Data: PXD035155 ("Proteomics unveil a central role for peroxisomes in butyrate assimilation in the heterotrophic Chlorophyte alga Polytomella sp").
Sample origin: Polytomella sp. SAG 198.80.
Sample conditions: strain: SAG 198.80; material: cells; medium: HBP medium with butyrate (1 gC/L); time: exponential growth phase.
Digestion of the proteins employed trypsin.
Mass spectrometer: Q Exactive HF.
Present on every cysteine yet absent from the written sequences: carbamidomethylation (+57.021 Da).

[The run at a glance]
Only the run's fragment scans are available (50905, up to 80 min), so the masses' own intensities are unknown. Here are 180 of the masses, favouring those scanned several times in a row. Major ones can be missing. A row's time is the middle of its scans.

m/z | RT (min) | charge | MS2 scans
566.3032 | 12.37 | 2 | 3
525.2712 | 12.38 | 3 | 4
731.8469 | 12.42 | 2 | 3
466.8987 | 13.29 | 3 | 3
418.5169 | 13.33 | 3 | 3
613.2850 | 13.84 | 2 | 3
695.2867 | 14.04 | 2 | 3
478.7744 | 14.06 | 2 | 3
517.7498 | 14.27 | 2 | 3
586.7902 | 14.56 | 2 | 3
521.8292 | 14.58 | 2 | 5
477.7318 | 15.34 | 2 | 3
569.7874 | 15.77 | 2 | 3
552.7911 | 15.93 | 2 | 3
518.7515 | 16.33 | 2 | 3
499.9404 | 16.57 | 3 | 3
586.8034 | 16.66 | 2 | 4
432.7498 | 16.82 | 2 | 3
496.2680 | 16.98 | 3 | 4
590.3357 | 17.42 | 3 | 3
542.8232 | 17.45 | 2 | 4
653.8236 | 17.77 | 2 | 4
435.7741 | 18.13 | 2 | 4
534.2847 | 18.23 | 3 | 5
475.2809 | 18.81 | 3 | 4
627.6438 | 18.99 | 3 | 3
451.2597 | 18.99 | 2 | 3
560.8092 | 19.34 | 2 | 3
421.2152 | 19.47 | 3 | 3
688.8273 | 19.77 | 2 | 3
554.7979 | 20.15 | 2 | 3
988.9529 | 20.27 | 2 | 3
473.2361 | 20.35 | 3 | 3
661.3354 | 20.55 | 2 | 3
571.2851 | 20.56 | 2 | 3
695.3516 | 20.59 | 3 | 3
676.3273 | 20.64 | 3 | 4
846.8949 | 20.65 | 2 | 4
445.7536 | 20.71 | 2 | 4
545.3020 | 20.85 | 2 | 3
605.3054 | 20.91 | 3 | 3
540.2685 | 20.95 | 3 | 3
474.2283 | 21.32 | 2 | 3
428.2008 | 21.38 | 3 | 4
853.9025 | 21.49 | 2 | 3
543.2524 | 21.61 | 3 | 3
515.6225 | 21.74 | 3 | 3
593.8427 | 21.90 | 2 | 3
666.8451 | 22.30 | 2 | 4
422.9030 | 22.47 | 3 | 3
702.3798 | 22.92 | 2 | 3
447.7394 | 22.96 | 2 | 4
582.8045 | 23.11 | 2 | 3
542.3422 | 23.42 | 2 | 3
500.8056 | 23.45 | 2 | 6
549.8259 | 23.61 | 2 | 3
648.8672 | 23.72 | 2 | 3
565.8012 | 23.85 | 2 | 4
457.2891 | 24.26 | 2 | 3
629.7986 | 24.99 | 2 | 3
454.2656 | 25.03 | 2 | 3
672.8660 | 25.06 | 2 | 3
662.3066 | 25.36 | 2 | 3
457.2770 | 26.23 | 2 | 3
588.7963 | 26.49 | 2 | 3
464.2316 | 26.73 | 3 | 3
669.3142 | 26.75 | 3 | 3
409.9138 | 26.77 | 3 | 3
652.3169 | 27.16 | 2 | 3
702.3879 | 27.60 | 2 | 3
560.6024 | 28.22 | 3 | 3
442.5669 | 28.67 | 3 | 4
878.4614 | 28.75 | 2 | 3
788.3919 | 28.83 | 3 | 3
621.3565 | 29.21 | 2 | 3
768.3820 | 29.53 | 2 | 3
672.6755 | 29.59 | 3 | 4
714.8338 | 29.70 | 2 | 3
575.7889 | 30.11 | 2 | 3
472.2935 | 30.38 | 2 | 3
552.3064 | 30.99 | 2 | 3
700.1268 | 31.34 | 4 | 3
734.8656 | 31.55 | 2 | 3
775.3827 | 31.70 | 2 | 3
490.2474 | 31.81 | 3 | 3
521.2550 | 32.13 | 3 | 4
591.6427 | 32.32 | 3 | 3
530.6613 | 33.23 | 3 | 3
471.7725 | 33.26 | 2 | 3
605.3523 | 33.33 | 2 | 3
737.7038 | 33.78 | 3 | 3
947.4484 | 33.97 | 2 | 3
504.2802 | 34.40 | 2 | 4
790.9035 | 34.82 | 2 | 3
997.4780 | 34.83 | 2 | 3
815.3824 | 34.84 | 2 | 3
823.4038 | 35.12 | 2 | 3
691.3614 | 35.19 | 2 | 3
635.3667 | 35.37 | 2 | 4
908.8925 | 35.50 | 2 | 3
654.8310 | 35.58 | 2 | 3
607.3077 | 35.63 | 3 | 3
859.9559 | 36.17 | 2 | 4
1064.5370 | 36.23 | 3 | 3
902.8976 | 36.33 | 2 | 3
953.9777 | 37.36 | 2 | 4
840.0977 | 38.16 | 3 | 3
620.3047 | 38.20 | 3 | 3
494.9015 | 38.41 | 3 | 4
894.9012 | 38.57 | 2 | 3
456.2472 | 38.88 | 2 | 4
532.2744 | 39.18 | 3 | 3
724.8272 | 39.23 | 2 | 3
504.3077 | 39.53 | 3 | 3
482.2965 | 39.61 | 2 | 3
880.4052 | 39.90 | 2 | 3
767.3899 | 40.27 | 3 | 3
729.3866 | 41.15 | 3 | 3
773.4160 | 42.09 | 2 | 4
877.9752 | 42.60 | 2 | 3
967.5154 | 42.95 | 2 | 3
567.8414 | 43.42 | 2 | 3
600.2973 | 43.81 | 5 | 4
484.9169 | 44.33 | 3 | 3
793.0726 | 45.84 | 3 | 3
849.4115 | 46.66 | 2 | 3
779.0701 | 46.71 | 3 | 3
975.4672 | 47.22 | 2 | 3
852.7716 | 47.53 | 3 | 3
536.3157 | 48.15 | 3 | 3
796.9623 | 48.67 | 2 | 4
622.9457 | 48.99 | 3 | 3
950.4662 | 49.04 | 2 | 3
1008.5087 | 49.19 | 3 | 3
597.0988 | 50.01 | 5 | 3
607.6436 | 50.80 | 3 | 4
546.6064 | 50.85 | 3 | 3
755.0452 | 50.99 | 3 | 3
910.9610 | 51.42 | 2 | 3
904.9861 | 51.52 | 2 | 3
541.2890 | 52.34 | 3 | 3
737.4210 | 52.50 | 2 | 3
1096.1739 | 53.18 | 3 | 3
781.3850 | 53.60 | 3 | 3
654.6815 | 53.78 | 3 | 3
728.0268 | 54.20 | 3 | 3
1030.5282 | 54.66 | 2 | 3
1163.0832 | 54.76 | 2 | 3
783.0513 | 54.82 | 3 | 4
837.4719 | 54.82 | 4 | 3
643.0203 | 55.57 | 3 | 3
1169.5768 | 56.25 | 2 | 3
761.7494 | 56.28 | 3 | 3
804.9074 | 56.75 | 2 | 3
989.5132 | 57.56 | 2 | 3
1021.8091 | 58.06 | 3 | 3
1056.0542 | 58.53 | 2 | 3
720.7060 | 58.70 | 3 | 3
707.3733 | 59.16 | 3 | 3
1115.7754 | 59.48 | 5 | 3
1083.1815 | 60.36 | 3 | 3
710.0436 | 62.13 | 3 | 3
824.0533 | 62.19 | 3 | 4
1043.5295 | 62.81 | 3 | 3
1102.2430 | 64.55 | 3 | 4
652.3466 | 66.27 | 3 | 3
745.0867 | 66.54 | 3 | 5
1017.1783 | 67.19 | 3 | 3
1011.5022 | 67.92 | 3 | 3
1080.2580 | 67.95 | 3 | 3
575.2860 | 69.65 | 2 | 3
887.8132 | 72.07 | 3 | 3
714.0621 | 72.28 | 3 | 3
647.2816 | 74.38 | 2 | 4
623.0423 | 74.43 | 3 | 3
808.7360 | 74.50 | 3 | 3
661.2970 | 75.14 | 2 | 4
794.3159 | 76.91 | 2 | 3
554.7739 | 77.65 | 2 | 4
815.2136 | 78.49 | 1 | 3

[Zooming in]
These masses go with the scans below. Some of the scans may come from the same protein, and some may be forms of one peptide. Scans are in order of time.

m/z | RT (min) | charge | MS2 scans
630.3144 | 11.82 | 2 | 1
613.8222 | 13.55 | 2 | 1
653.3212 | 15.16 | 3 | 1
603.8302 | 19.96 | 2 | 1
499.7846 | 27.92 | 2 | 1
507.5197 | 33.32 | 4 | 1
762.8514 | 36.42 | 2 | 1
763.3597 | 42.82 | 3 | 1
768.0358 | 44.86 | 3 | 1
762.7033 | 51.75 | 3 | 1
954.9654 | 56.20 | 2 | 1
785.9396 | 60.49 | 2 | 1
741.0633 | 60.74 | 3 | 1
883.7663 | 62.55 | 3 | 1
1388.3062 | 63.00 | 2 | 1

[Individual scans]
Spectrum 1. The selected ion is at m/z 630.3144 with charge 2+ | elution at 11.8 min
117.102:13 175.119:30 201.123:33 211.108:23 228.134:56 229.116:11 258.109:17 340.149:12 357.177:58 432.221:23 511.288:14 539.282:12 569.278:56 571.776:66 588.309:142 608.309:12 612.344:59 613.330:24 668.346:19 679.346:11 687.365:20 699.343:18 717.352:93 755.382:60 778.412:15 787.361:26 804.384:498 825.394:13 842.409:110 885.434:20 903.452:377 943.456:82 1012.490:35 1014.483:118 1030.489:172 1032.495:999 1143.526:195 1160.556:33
Possible sequences:
  VQEVSEGNLER (confidence 99%)
Protein: Uncharacterized protein (PPAR00522_LOCUS21450, A0A7S0VSX0, Polytomella parva)
Fragment assignments:
* 175.119 = y1
* 588.309 = y5
* 717.352 = y6
* 804.384 = y7
* 903.452 = y8
* 1032.495 = y9
* 1160.556 = y10
* 228.134 = b2
* 357.177 = b3
* 699.343 = y6-H2O
* 787.361 = y7-NH3
* 885.434 = y8-H2O
* 1014.483 = y9-H2O
* 1143.526 = y10-NH3
* 571.776 = y10-H2O²⁺
* 211.108 = b2-NH3
* 340.149 = b3-NH3
* 201.123 = EV-CO internal
* 229.116 = EV internal
* 258.109 = QE internal

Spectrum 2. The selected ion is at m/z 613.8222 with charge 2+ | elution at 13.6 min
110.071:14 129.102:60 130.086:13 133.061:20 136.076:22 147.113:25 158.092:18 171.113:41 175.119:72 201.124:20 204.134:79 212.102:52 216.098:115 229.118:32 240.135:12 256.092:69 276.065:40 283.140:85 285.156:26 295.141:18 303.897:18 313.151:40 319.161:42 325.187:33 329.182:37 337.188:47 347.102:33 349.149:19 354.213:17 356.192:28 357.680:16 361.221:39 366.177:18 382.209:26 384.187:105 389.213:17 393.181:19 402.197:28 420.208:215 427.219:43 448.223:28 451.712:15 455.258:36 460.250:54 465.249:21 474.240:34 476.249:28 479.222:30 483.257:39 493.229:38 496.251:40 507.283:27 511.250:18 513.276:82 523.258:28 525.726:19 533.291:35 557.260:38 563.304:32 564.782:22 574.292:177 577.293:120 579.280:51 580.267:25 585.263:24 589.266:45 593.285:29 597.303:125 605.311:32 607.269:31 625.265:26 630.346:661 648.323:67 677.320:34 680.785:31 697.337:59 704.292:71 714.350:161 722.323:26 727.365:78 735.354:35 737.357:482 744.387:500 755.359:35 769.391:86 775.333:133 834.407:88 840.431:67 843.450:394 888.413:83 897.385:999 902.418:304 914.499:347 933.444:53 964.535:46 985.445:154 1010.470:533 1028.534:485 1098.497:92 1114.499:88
Possible sequences:
  TPNAVNPITDGK (confidence 99%)
Protein: Superoxide dismutase (A6XGW3, Polytomella parva)
Fragment assignments:
* 147.113 = y1
* 204.134 = y2
* 319.161 = y3
* 420.208 = y4
* 533.291 = y5
* 630.346 = y6
* 744.387 = y7
* 843.450 = y8
* 914.499 = y9
* 1028.534 = y10
* 563.304 = y11²⁺
* 313.151 = b3
* 384.187 = b4
* 483.257 = b5
* 597.303 = b6
* 129.102 = y1-H2O
* 130.086 = y1-NH3
* 402.197 = y4-H2O
* 727.365 = y7-NH3
* 295.141 = b3-H2O
* 366.177 = b4-H2O
* 465.249 = b5-H2O
* 580.267 = b6-NH3
* 677.320 = b7-NH3
* 171.113 = a2
* 285.156 = a3
* 356.192 = a4
* 455.258 = a5
* 605.311 = p-NH3²⁺
* 283.140 = PNA internal
* 325.187 = NPI internal
* 382.209 = PNAV internal
* 427.219 = PITD internal
* 496.251 = PNAVN internal
Likely co-fragmented peptide: TNLCYNAVDR, charge 2, m/z 613.28; its peaks: y1 175.119, b2 216.098, b3 329.182, y3 389.213, y4 460.250, y5 574.292, y6 737.357, y7 897.385, y8 1010.470

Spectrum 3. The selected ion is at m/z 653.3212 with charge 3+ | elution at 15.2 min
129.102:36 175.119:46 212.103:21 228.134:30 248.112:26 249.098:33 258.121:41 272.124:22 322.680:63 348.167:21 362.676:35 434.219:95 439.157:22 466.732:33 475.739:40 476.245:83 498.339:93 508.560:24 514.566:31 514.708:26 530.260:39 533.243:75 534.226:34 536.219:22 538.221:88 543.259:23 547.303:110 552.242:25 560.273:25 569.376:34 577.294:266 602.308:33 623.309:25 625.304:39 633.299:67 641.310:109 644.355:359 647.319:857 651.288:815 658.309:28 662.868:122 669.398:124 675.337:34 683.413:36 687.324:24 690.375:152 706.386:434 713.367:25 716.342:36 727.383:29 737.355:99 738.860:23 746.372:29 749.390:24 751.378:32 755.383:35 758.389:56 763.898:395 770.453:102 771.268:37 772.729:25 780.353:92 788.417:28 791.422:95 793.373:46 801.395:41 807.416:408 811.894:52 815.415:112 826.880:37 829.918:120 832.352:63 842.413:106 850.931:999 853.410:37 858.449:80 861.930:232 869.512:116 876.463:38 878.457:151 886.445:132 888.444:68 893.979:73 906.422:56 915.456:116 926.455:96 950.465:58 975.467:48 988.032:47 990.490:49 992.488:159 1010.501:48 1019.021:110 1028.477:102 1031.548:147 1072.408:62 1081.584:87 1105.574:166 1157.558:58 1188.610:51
Possible sequences:
  QESSDSSRPDVSNAPLIR (confidence 99%)
Protein: aspartyl aminopeptidase (PPAR00522_LOCUS1995, A0A7S0YAC3, Polytomella parva)
Fragment assignments:
* 175.119 = y1
* 498.339 = y4
* 569.376 = y5
* 683.413 = y6
* 770.453 = y7
* 869.512 = y8
* 662.868 = y12²⁺
* 706.386 = y13²⁺
* 763.898 = y14²⁺
* 807.416 = y15²⁺
* 850.931 = y16²⁺
* 915.456 = y17²⁺
* 755.383 = y14-NH3²⁺
* 842.413 = y16-NH3²⁺
* 1072.408 = b10-NH3
* 536.219 = b10-H2O²⁺
* 826.880 = b16-H2O²⁺
* 647.319 = p-H2O³⁺

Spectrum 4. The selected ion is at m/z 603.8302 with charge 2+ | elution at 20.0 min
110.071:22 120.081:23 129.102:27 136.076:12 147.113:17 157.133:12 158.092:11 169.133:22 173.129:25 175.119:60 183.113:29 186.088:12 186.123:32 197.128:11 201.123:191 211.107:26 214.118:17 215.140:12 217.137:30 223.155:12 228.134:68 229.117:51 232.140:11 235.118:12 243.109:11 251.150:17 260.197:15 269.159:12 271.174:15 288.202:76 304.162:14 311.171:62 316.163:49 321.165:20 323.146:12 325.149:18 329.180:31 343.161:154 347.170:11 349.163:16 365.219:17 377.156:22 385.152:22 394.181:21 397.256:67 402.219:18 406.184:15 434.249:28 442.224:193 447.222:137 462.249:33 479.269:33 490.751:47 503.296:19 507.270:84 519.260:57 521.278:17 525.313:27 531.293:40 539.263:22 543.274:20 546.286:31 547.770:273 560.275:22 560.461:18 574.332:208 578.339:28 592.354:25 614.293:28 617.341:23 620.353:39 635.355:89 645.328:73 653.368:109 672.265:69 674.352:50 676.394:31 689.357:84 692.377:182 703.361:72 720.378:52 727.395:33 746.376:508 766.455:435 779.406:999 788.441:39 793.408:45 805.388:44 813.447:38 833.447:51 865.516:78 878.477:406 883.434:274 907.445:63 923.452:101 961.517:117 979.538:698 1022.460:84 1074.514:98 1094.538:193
Possible sequences:
  LNTVSSSVMIR (confidence 99%)
Protein: Uncharacterized protein (PPAR00522_LOCUS21450, A0A7S0VSX0, Polytomella parva)
Fragment assignments:
* 175.119 = y1
* 288.202 = y2
* 692.377 = y6
* 779.406 = y7
* 878.477 = y8
* 228.134 = b2
* 329.180 = b3
* 158.092 = y1-NH3
* 271.174 = y2-NH3
* 402.219 = y3-NH3
* 961.517 = y9-H2O
* 211.107 = b2-NH3
* 311.171 = b3-H2O

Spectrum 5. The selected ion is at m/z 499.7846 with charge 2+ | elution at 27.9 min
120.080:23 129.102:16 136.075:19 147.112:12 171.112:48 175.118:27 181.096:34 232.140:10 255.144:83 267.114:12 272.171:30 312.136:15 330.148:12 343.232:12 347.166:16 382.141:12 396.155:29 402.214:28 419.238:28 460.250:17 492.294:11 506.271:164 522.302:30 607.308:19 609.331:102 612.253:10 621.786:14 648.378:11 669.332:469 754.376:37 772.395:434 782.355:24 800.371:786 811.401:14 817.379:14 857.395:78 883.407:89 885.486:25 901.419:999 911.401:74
Possible sequences:
  LIYSYLAR (confidence 99%)
Protein: Uncharacterized protein (PPAR00522_LOCUS21450, A0A7S0VSX0, Polytomella parva)
Fragment assignments:
* 175.118 = y1
* 522.302 = y4
* 609.331 = y5
* 772.395 = y6
* 885.486 = y7
* 136.075 = Y immonium

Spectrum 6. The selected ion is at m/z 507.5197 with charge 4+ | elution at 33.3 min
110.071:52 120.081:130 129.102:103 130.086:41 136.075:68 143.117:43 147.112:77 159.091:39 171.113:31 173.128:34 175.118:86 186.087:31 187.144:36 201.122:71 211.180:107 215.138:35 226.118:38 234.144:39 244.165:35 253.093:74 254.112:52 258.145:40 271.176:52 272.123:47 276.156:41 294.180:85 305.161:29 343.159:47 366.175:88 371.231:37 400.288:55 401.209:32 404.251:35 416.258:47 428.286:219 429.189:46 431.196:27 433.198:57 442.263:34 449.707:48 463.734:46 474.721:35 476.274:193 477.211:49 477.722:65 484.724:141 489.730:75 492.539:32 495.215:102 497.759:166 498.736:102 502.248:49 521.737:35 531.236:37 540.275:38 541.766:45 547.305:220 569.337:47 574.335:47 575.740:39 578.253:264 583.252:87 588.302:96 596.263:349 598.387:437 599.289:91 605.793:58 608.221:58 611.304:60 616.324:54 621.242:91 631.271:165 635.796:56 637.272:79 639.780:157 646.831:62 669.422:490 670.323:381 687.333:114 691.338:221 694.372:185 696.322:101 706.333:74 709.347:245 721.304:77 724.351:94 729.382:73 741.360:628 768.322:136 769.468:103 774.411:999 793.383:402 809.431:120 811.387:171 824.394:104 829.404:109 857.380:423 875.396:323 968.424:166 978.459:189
Possible sequences: no reliable match

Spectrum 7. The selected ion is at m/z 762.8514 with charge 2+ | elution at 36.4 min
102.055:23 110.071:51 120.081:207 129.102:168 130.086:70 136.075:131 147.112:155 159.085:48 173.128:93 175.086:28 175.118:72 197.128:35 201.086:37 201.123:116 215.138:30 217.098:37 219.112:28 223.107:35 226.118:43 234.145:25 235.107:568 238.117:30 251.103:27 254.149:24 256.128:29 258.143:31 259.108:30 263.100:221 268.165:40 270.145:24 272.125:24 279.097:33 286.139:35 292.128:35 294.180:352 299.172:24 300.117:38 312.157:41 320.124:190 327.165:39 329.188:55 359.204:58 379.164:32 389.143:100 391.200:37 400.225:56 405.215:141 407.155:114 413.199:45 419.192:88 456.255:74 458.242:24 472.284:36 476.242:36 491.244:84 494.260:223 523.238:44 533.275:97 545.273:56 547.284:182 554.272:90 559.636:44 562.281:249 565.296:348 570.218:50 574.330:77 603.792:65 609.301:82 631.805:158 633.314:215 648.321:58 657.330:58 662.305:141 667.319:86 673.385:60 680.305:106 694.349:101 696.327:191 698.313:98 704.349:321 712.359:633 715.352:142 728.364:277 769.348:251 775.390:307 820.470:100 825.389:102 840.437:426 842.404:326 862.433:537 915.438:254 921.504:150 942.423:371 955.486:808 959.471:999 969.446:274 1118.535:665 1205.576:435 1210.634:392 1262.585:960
Possible sequences:
  DFGSYDKFAAEFK (confidence 99%)
Protein: Superoxide dismutase (A6XGW3, Polytomella parva)
Fragment assignments:
* 147.112 = y1
* 294.180 = y2
* 494.260 = y4
* 565.296 = y5
* 712.359 = y6
* 955.486 = y8
* 1118.535 = y9
* 1205.576 = y10
* 631.805 = y11²⁺
* 263.100 = b2
* 320.124 = b3
* 407.155 = b4
* 570.218 = b5
* 129.102 = y1-H2O
* 130.086 = y1-NH3
* 405.215 = y3-H2O
* 547.284 = y5-H2O
* 694.349 = y6-H2O
* 696.327 = y12-H2O²⁺
* 389.143 = b4-H2O
* 235.107 = a2
* 292.128 = a3
* 201.086 = AE internal
* 219.112 = FA internal
* 223.107 = SY-CO internal
* 251.103 = SY internal
* 272.125 = AAE internal
* 279.097 = YD internal
* 419.192 = FAAE internal
* 102.055 = E immonium
* 120.081 = F immonium
* 136.075 = Y immonium

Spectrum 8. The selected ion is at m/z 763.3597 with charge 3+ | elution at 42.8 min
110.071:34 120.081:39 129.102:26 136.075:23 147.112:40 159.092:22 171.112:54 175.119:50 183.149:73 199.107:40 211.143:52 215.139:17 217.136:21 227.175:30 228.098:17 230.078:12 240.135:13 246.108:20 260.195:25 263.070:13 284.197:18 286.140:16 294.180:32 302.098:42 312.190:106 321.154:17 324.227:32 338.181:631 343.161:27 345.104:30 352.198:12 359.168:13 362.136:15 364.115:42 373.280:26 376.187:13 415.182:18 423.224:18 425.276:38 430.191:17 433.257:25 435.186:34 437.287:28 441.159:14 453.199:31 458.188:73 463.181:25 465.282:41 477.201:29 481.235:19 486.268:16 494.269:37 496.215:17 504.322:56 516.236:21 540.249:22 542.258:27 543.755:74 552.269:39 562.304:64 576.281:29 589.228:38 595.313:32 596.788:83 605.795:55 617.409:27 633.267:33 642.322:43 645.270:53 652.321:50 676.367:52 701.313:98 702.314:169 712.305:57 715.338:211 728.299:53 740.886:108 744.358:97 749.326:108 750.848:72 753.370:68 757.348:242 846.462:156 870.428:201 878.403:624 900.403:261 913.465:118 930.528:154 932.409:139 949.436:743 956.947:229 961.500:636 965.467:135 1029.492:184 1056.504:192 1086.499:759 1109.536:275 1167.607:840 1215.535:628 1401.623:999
Possible sequences:
  TPILTM(+15.99)DVWEHAYYVDYR (confidence 99%)
Protein: Superoxide dismutase (A6XGW3, Polytomella parva)
Fragment assignments:
* 175.119 = y1
* 338.181 = y2
* 552.269 = y4
* 715.338 = y5
* 878.403 = y6
* 949.436 = y7
* 1086.499 = y8
* 543.755 = y8²⁺
* 1215.535 = y9
* 1401.623 = y10
* 701.313 = y10²⁺
* 750.848 = y11²⁺
* 932.409 = y14²⁺
* 199.107 = b2
* 312.190 = b3
* 425.276 = b4
* 321.154 = y2-NH3
* 900.403 = y14-CH4SO²⁺
* 294.180 = b3-H2O
* 171.112 = a2
* 284.197 = a3
* 757.348 = p-H2O³⁺
* 183.149 = PI-CO internal
* 211.143 = PI internal
* 215.139 = LT internal
* 227.175 = IL internal
* 263.070 = M(+15.99)D internal
* 324.227 = PIL internal
* 362.136 = M(+15.99)DV internal
* 364.115 = TM(+15.99)D internal
* 463.181 = TM(+15.99)DV internal
* 477.201 = LTM(+15.99)D internal
* 110.071 = H immonium
* 136.075 = Y immonium
* 159.092 = W immonium

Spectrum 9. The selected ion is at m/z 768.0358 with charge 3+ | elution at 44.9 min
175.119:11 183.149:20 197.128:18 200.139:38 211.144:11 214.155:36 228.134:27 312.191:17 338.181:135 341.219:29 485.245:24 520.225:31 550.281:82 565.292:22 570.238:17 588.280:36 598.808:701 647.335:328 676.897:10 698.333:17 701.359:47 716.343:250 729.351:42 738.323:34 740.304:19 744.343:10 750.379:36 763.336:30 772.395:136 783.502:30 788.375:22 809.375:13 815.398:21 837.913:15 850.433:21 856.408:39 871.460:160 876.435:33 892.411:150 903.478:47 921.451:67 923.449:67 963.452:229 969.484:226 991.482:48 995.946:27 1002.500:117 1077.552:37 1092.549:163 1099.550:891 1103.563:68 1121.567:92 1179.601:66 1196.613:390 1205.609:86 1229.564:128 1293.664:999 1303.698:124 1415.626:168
Possible sequences: none found

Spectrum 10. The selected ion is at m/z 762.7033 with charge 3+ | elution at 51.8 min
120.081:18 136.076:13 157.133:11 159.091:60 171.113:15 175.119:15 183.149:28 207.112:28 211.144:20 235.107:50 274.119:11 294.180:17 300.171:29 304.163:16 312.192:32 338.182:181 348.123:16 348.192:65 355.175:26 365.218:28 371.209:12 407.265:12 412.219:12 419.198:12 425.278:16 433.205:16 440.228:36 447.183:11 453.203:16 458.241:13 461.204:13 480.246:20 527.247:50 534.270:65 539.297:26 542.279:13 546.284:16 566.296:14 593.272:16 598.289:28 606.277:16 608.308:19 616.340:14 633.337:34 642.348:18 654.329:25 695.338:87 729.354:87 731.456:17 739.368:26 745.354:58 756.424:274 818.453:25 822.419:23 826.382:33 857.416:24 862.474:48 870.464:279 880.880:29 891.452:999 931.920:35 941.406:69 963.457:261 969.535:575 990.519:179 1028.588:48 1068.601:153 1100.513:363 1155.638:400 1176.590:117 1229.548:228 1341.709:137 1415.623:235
Possible sequences: unidentified

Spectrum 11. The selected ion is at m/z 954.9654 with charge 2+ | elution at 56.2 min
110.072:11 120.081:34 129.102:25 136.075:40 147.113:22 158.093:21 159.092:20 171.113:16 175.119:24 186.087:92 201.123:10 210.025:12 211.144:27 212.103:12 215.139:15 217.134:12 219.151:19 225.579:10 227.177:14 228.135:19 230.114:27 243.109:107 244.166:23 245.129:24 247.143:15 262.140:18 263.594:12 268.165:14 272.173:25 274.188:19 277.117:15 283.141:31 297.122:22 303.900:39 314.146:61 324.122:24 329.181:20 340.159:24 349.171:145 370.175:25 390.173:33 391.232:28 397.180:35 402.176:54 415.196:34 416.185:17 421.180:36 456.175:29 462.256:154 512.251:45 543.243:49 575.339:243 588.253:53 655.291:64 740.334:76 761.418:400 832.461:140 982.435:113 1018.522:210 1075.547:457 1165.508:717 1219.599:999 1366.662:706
Possible sequences: no peptide assigned

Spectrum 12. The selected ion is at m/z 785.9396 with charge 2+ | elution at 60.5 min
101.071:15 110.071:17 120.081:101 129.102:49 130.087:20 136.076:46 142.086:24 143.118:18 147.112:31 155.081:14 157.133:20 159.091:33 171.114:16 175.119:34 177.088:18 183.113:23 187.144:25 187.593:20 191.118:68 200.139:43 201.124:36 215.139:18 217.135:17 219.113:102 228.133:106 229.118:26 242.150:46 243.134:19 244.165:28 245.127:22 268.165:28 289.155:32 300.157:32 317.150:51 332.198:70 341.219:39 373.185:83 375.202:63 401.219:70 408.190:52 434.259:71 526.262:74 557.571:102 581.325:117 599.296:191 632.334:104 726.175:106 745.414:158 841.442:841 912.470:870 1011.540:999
Possible sequences:
  AFLNIVAPYFSSLK at M+1 (confidence 98%)
Protein: AB hydrolase-1 domain-containing protein (PPAR00522_LOCUS17163, A0A7S0VE12, Polytomella parva)
Fragment assignments:
* 147.112 = y1
* 434.259 = y4
* 581.325 = y5
* 841.442 = y7
* 912.470 = y8
* 1011.540 = y9
* 219.113 = b2
* 332.198 = b3
* 129.102 = y1-H2O
* 130.087 = y1-NH3
* 191.118 = a2
* 143.118 = VA-CO internal
* 171.114 = VA internal
* 183.113 = SL-H2O internal
* 200.139 = LN-CO internal
* 201.124 = SL internal
* 228.133 = LN internal
* 268.165 = VAP internal
* 341.219 = LNI internal
* 375.202 = FLN internal
* 408.190 = PYF internal
* 120.081 = F immonium
* 136.076 = Y immonium

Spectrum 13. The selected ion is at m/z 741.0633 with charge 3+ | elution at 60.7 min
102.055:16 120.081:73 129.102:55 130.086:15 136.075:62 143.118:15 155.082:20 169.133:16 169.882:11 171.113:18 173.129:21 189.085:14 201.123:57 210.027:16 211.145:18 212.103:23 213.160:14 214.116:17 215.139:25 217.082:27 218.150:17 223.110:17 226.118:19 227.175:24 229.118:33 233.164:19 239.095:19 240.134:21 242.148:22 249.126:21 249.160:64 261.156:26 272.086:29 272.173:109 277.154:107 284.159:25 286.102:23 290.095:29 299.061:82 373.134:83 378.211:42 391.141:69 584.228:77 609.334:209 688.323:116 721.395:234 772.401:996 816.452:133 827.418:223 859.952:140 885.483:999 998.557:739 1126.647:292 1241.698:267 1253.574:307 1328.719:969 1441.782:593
Against scan 5, this peptide measures about 1222.61 Da heavier. Recurring here: that scan's y5, y6 and y7.
Possible sequences:
  SSDTLYLLSDKLIYSYLAR (confidence 99%)
Protein: Uncharacterized protein (PPAR00522_LOCUS21450, A0A7S0VSX0, Polytomella parva)
Fragment assignments:
* 609.334 = y5
* 772.401 = y6
* 885.483 = y7
* 998.557 = y8
* 1126.647 = y9
* 1241.698 = y10
* 1328.719 = y11
* 1441.782 = y12
* 721.395 = y12²⁺
* 290.095 = b3
* 391.141 = b4
* 272.086 = b3-H2O
* 373.134 = b4-H2O
* 173.129 = LS-CO internal
* 189.085 = DT-CO internal
* 201.123 = LS internal
* 215.139 = TL internal
* 217.082 = DT internal
* 227.175 = LL internal
* 249.160 = LY-CO internal
* 277.154 = LY internal
* 136.075 = Y immonium

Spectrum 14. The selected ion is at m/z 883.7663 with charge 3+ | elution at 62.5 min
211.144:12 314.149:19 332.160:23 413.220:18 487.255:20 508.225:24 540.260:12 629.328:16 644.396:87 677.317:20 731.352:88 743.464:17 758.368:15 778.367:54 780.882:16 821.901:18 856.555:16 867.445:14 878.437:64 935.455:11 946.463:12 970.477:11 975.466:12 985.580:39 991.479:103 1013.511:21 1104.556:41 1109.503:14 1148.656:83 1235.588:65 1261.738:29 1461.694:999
Possible sequences:
  VGDPLFEPFSVPEMINVTHAYMR (confidence 90%)
Protein: Uncharacterized protein (PPAR00522_LOCUS21450, A0A7S0VSX0, Polytomella parva)
Fragment assignments:
* 540.260 = y4
* 677.317 = y5
* 778.367 = y6
* 991.479 = y8
* 1104.556 = y9
* 1235.588 = y10
* 1461.694 = y12
* 731.352 = y12²⁺
* 780.882 = y13²⁺
* 946.463 = y16²⁺
* 629.328 = b6
* 758.368 = b7
* 211.144 = PL internal
* 314.149 = PFS-H2O internal
* 332.160 = PFS internal
* 487.255 = PLFE internal

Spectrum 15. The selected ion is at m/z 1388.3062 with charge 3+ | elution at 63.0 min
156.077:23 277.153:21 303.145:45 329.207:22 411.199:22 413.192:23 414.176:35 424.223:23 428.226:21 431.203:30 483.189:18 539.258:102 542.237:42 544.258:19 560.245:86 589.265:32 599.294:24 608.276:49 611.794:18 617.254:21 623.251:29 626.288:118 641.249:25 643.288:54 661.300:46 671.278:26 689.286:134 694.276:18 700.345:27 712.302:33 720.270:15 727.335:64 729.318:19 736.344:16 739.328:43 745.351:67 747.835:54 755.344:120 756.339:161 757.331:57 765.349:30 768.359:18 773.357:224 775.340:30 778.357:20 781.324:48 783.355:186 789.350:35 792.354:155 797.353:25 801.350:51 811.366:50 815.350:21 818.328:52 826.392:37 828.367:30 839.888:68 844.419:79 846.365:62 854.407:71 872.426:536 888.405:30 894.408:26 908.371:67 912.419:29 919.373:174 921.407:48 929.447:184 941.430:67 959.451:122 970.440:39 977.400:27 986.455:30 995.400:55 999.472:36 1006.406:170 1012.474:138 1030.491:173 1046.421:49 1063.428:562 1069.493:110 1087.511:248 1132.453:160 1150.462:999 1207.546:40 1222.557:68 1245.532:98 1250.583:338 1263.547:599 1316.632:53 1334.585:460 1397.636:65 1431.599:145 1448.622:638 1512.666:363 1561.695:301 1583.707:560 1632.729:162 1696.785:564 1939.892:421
Possible sequences: unknown

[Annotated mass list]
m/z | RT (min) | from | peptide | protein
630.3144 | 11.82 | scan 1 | VQEVSEGNLER | Uncharacterized protein (A0A7S0VSX0)
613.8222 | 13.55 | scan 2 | TPNAVNPITDGK | Superoxide dismutase (A6XGW3)
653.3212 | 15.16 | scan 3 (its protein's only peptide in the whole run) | QESSDSSRPDVSNAPLIR | aspartyl aminopeptidase (A0A7S0YAC3) (rests on one peptide)
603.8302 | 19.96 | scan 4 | LNTVSSSVMIR | Uncharacterized protein (A0A7S0VSX0)
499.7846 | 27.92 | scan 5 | LIYSYLAR | Uncharacterized protein (A0A7S0VSX0)
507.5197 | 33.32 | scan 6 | unknown | -
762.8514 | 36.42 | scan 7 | DFGSYDKFAAEFK | Superoxide dismutase (A6XGW3)
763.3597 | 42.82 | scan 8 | TPILTM(+15.99)DVWEHAYYVDYR | Superoxide dismutase (A6XGW3)
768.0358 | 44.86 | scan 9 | unknown | -
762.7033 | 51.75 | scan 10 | unknown | -
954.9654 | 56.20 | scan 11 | unknown | -
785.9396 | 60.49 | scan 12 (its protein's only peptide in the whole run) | AFLNIVAPYFSSLK at M+1 | AB hydrolase-1 domain-containing protein (A0A7S0VE12) (rests on one peptide)
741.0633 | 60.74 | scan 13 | SSDTLYLLSDKLIYSYLAR | Uncharacterized protein (A0A7S0VSX0)
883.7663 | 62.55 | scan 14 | VGDPLFEPFSVPEMINVTHAYMR | Uncharacterized protein (A0A7S0VSX0)
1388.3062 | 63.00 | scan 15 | unknown | -

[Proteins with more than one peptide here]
- Scans 1, 4, 5, 13 and 14: 5 peptides of Uncharacterized protein (PPAR00522_LOCUS21450, A0A7S0VSX0, Polytomella parva). These scans cover residues 97-107, 179-197, 323-345 and 365-375 of its 418 residues.
- Scans 2, 7 and 8: 3 peptides of Superoxide dismutase (A6XGW3, Polytomella parva). These scans cover residues 88-100 and 127-156 of its 156 residues.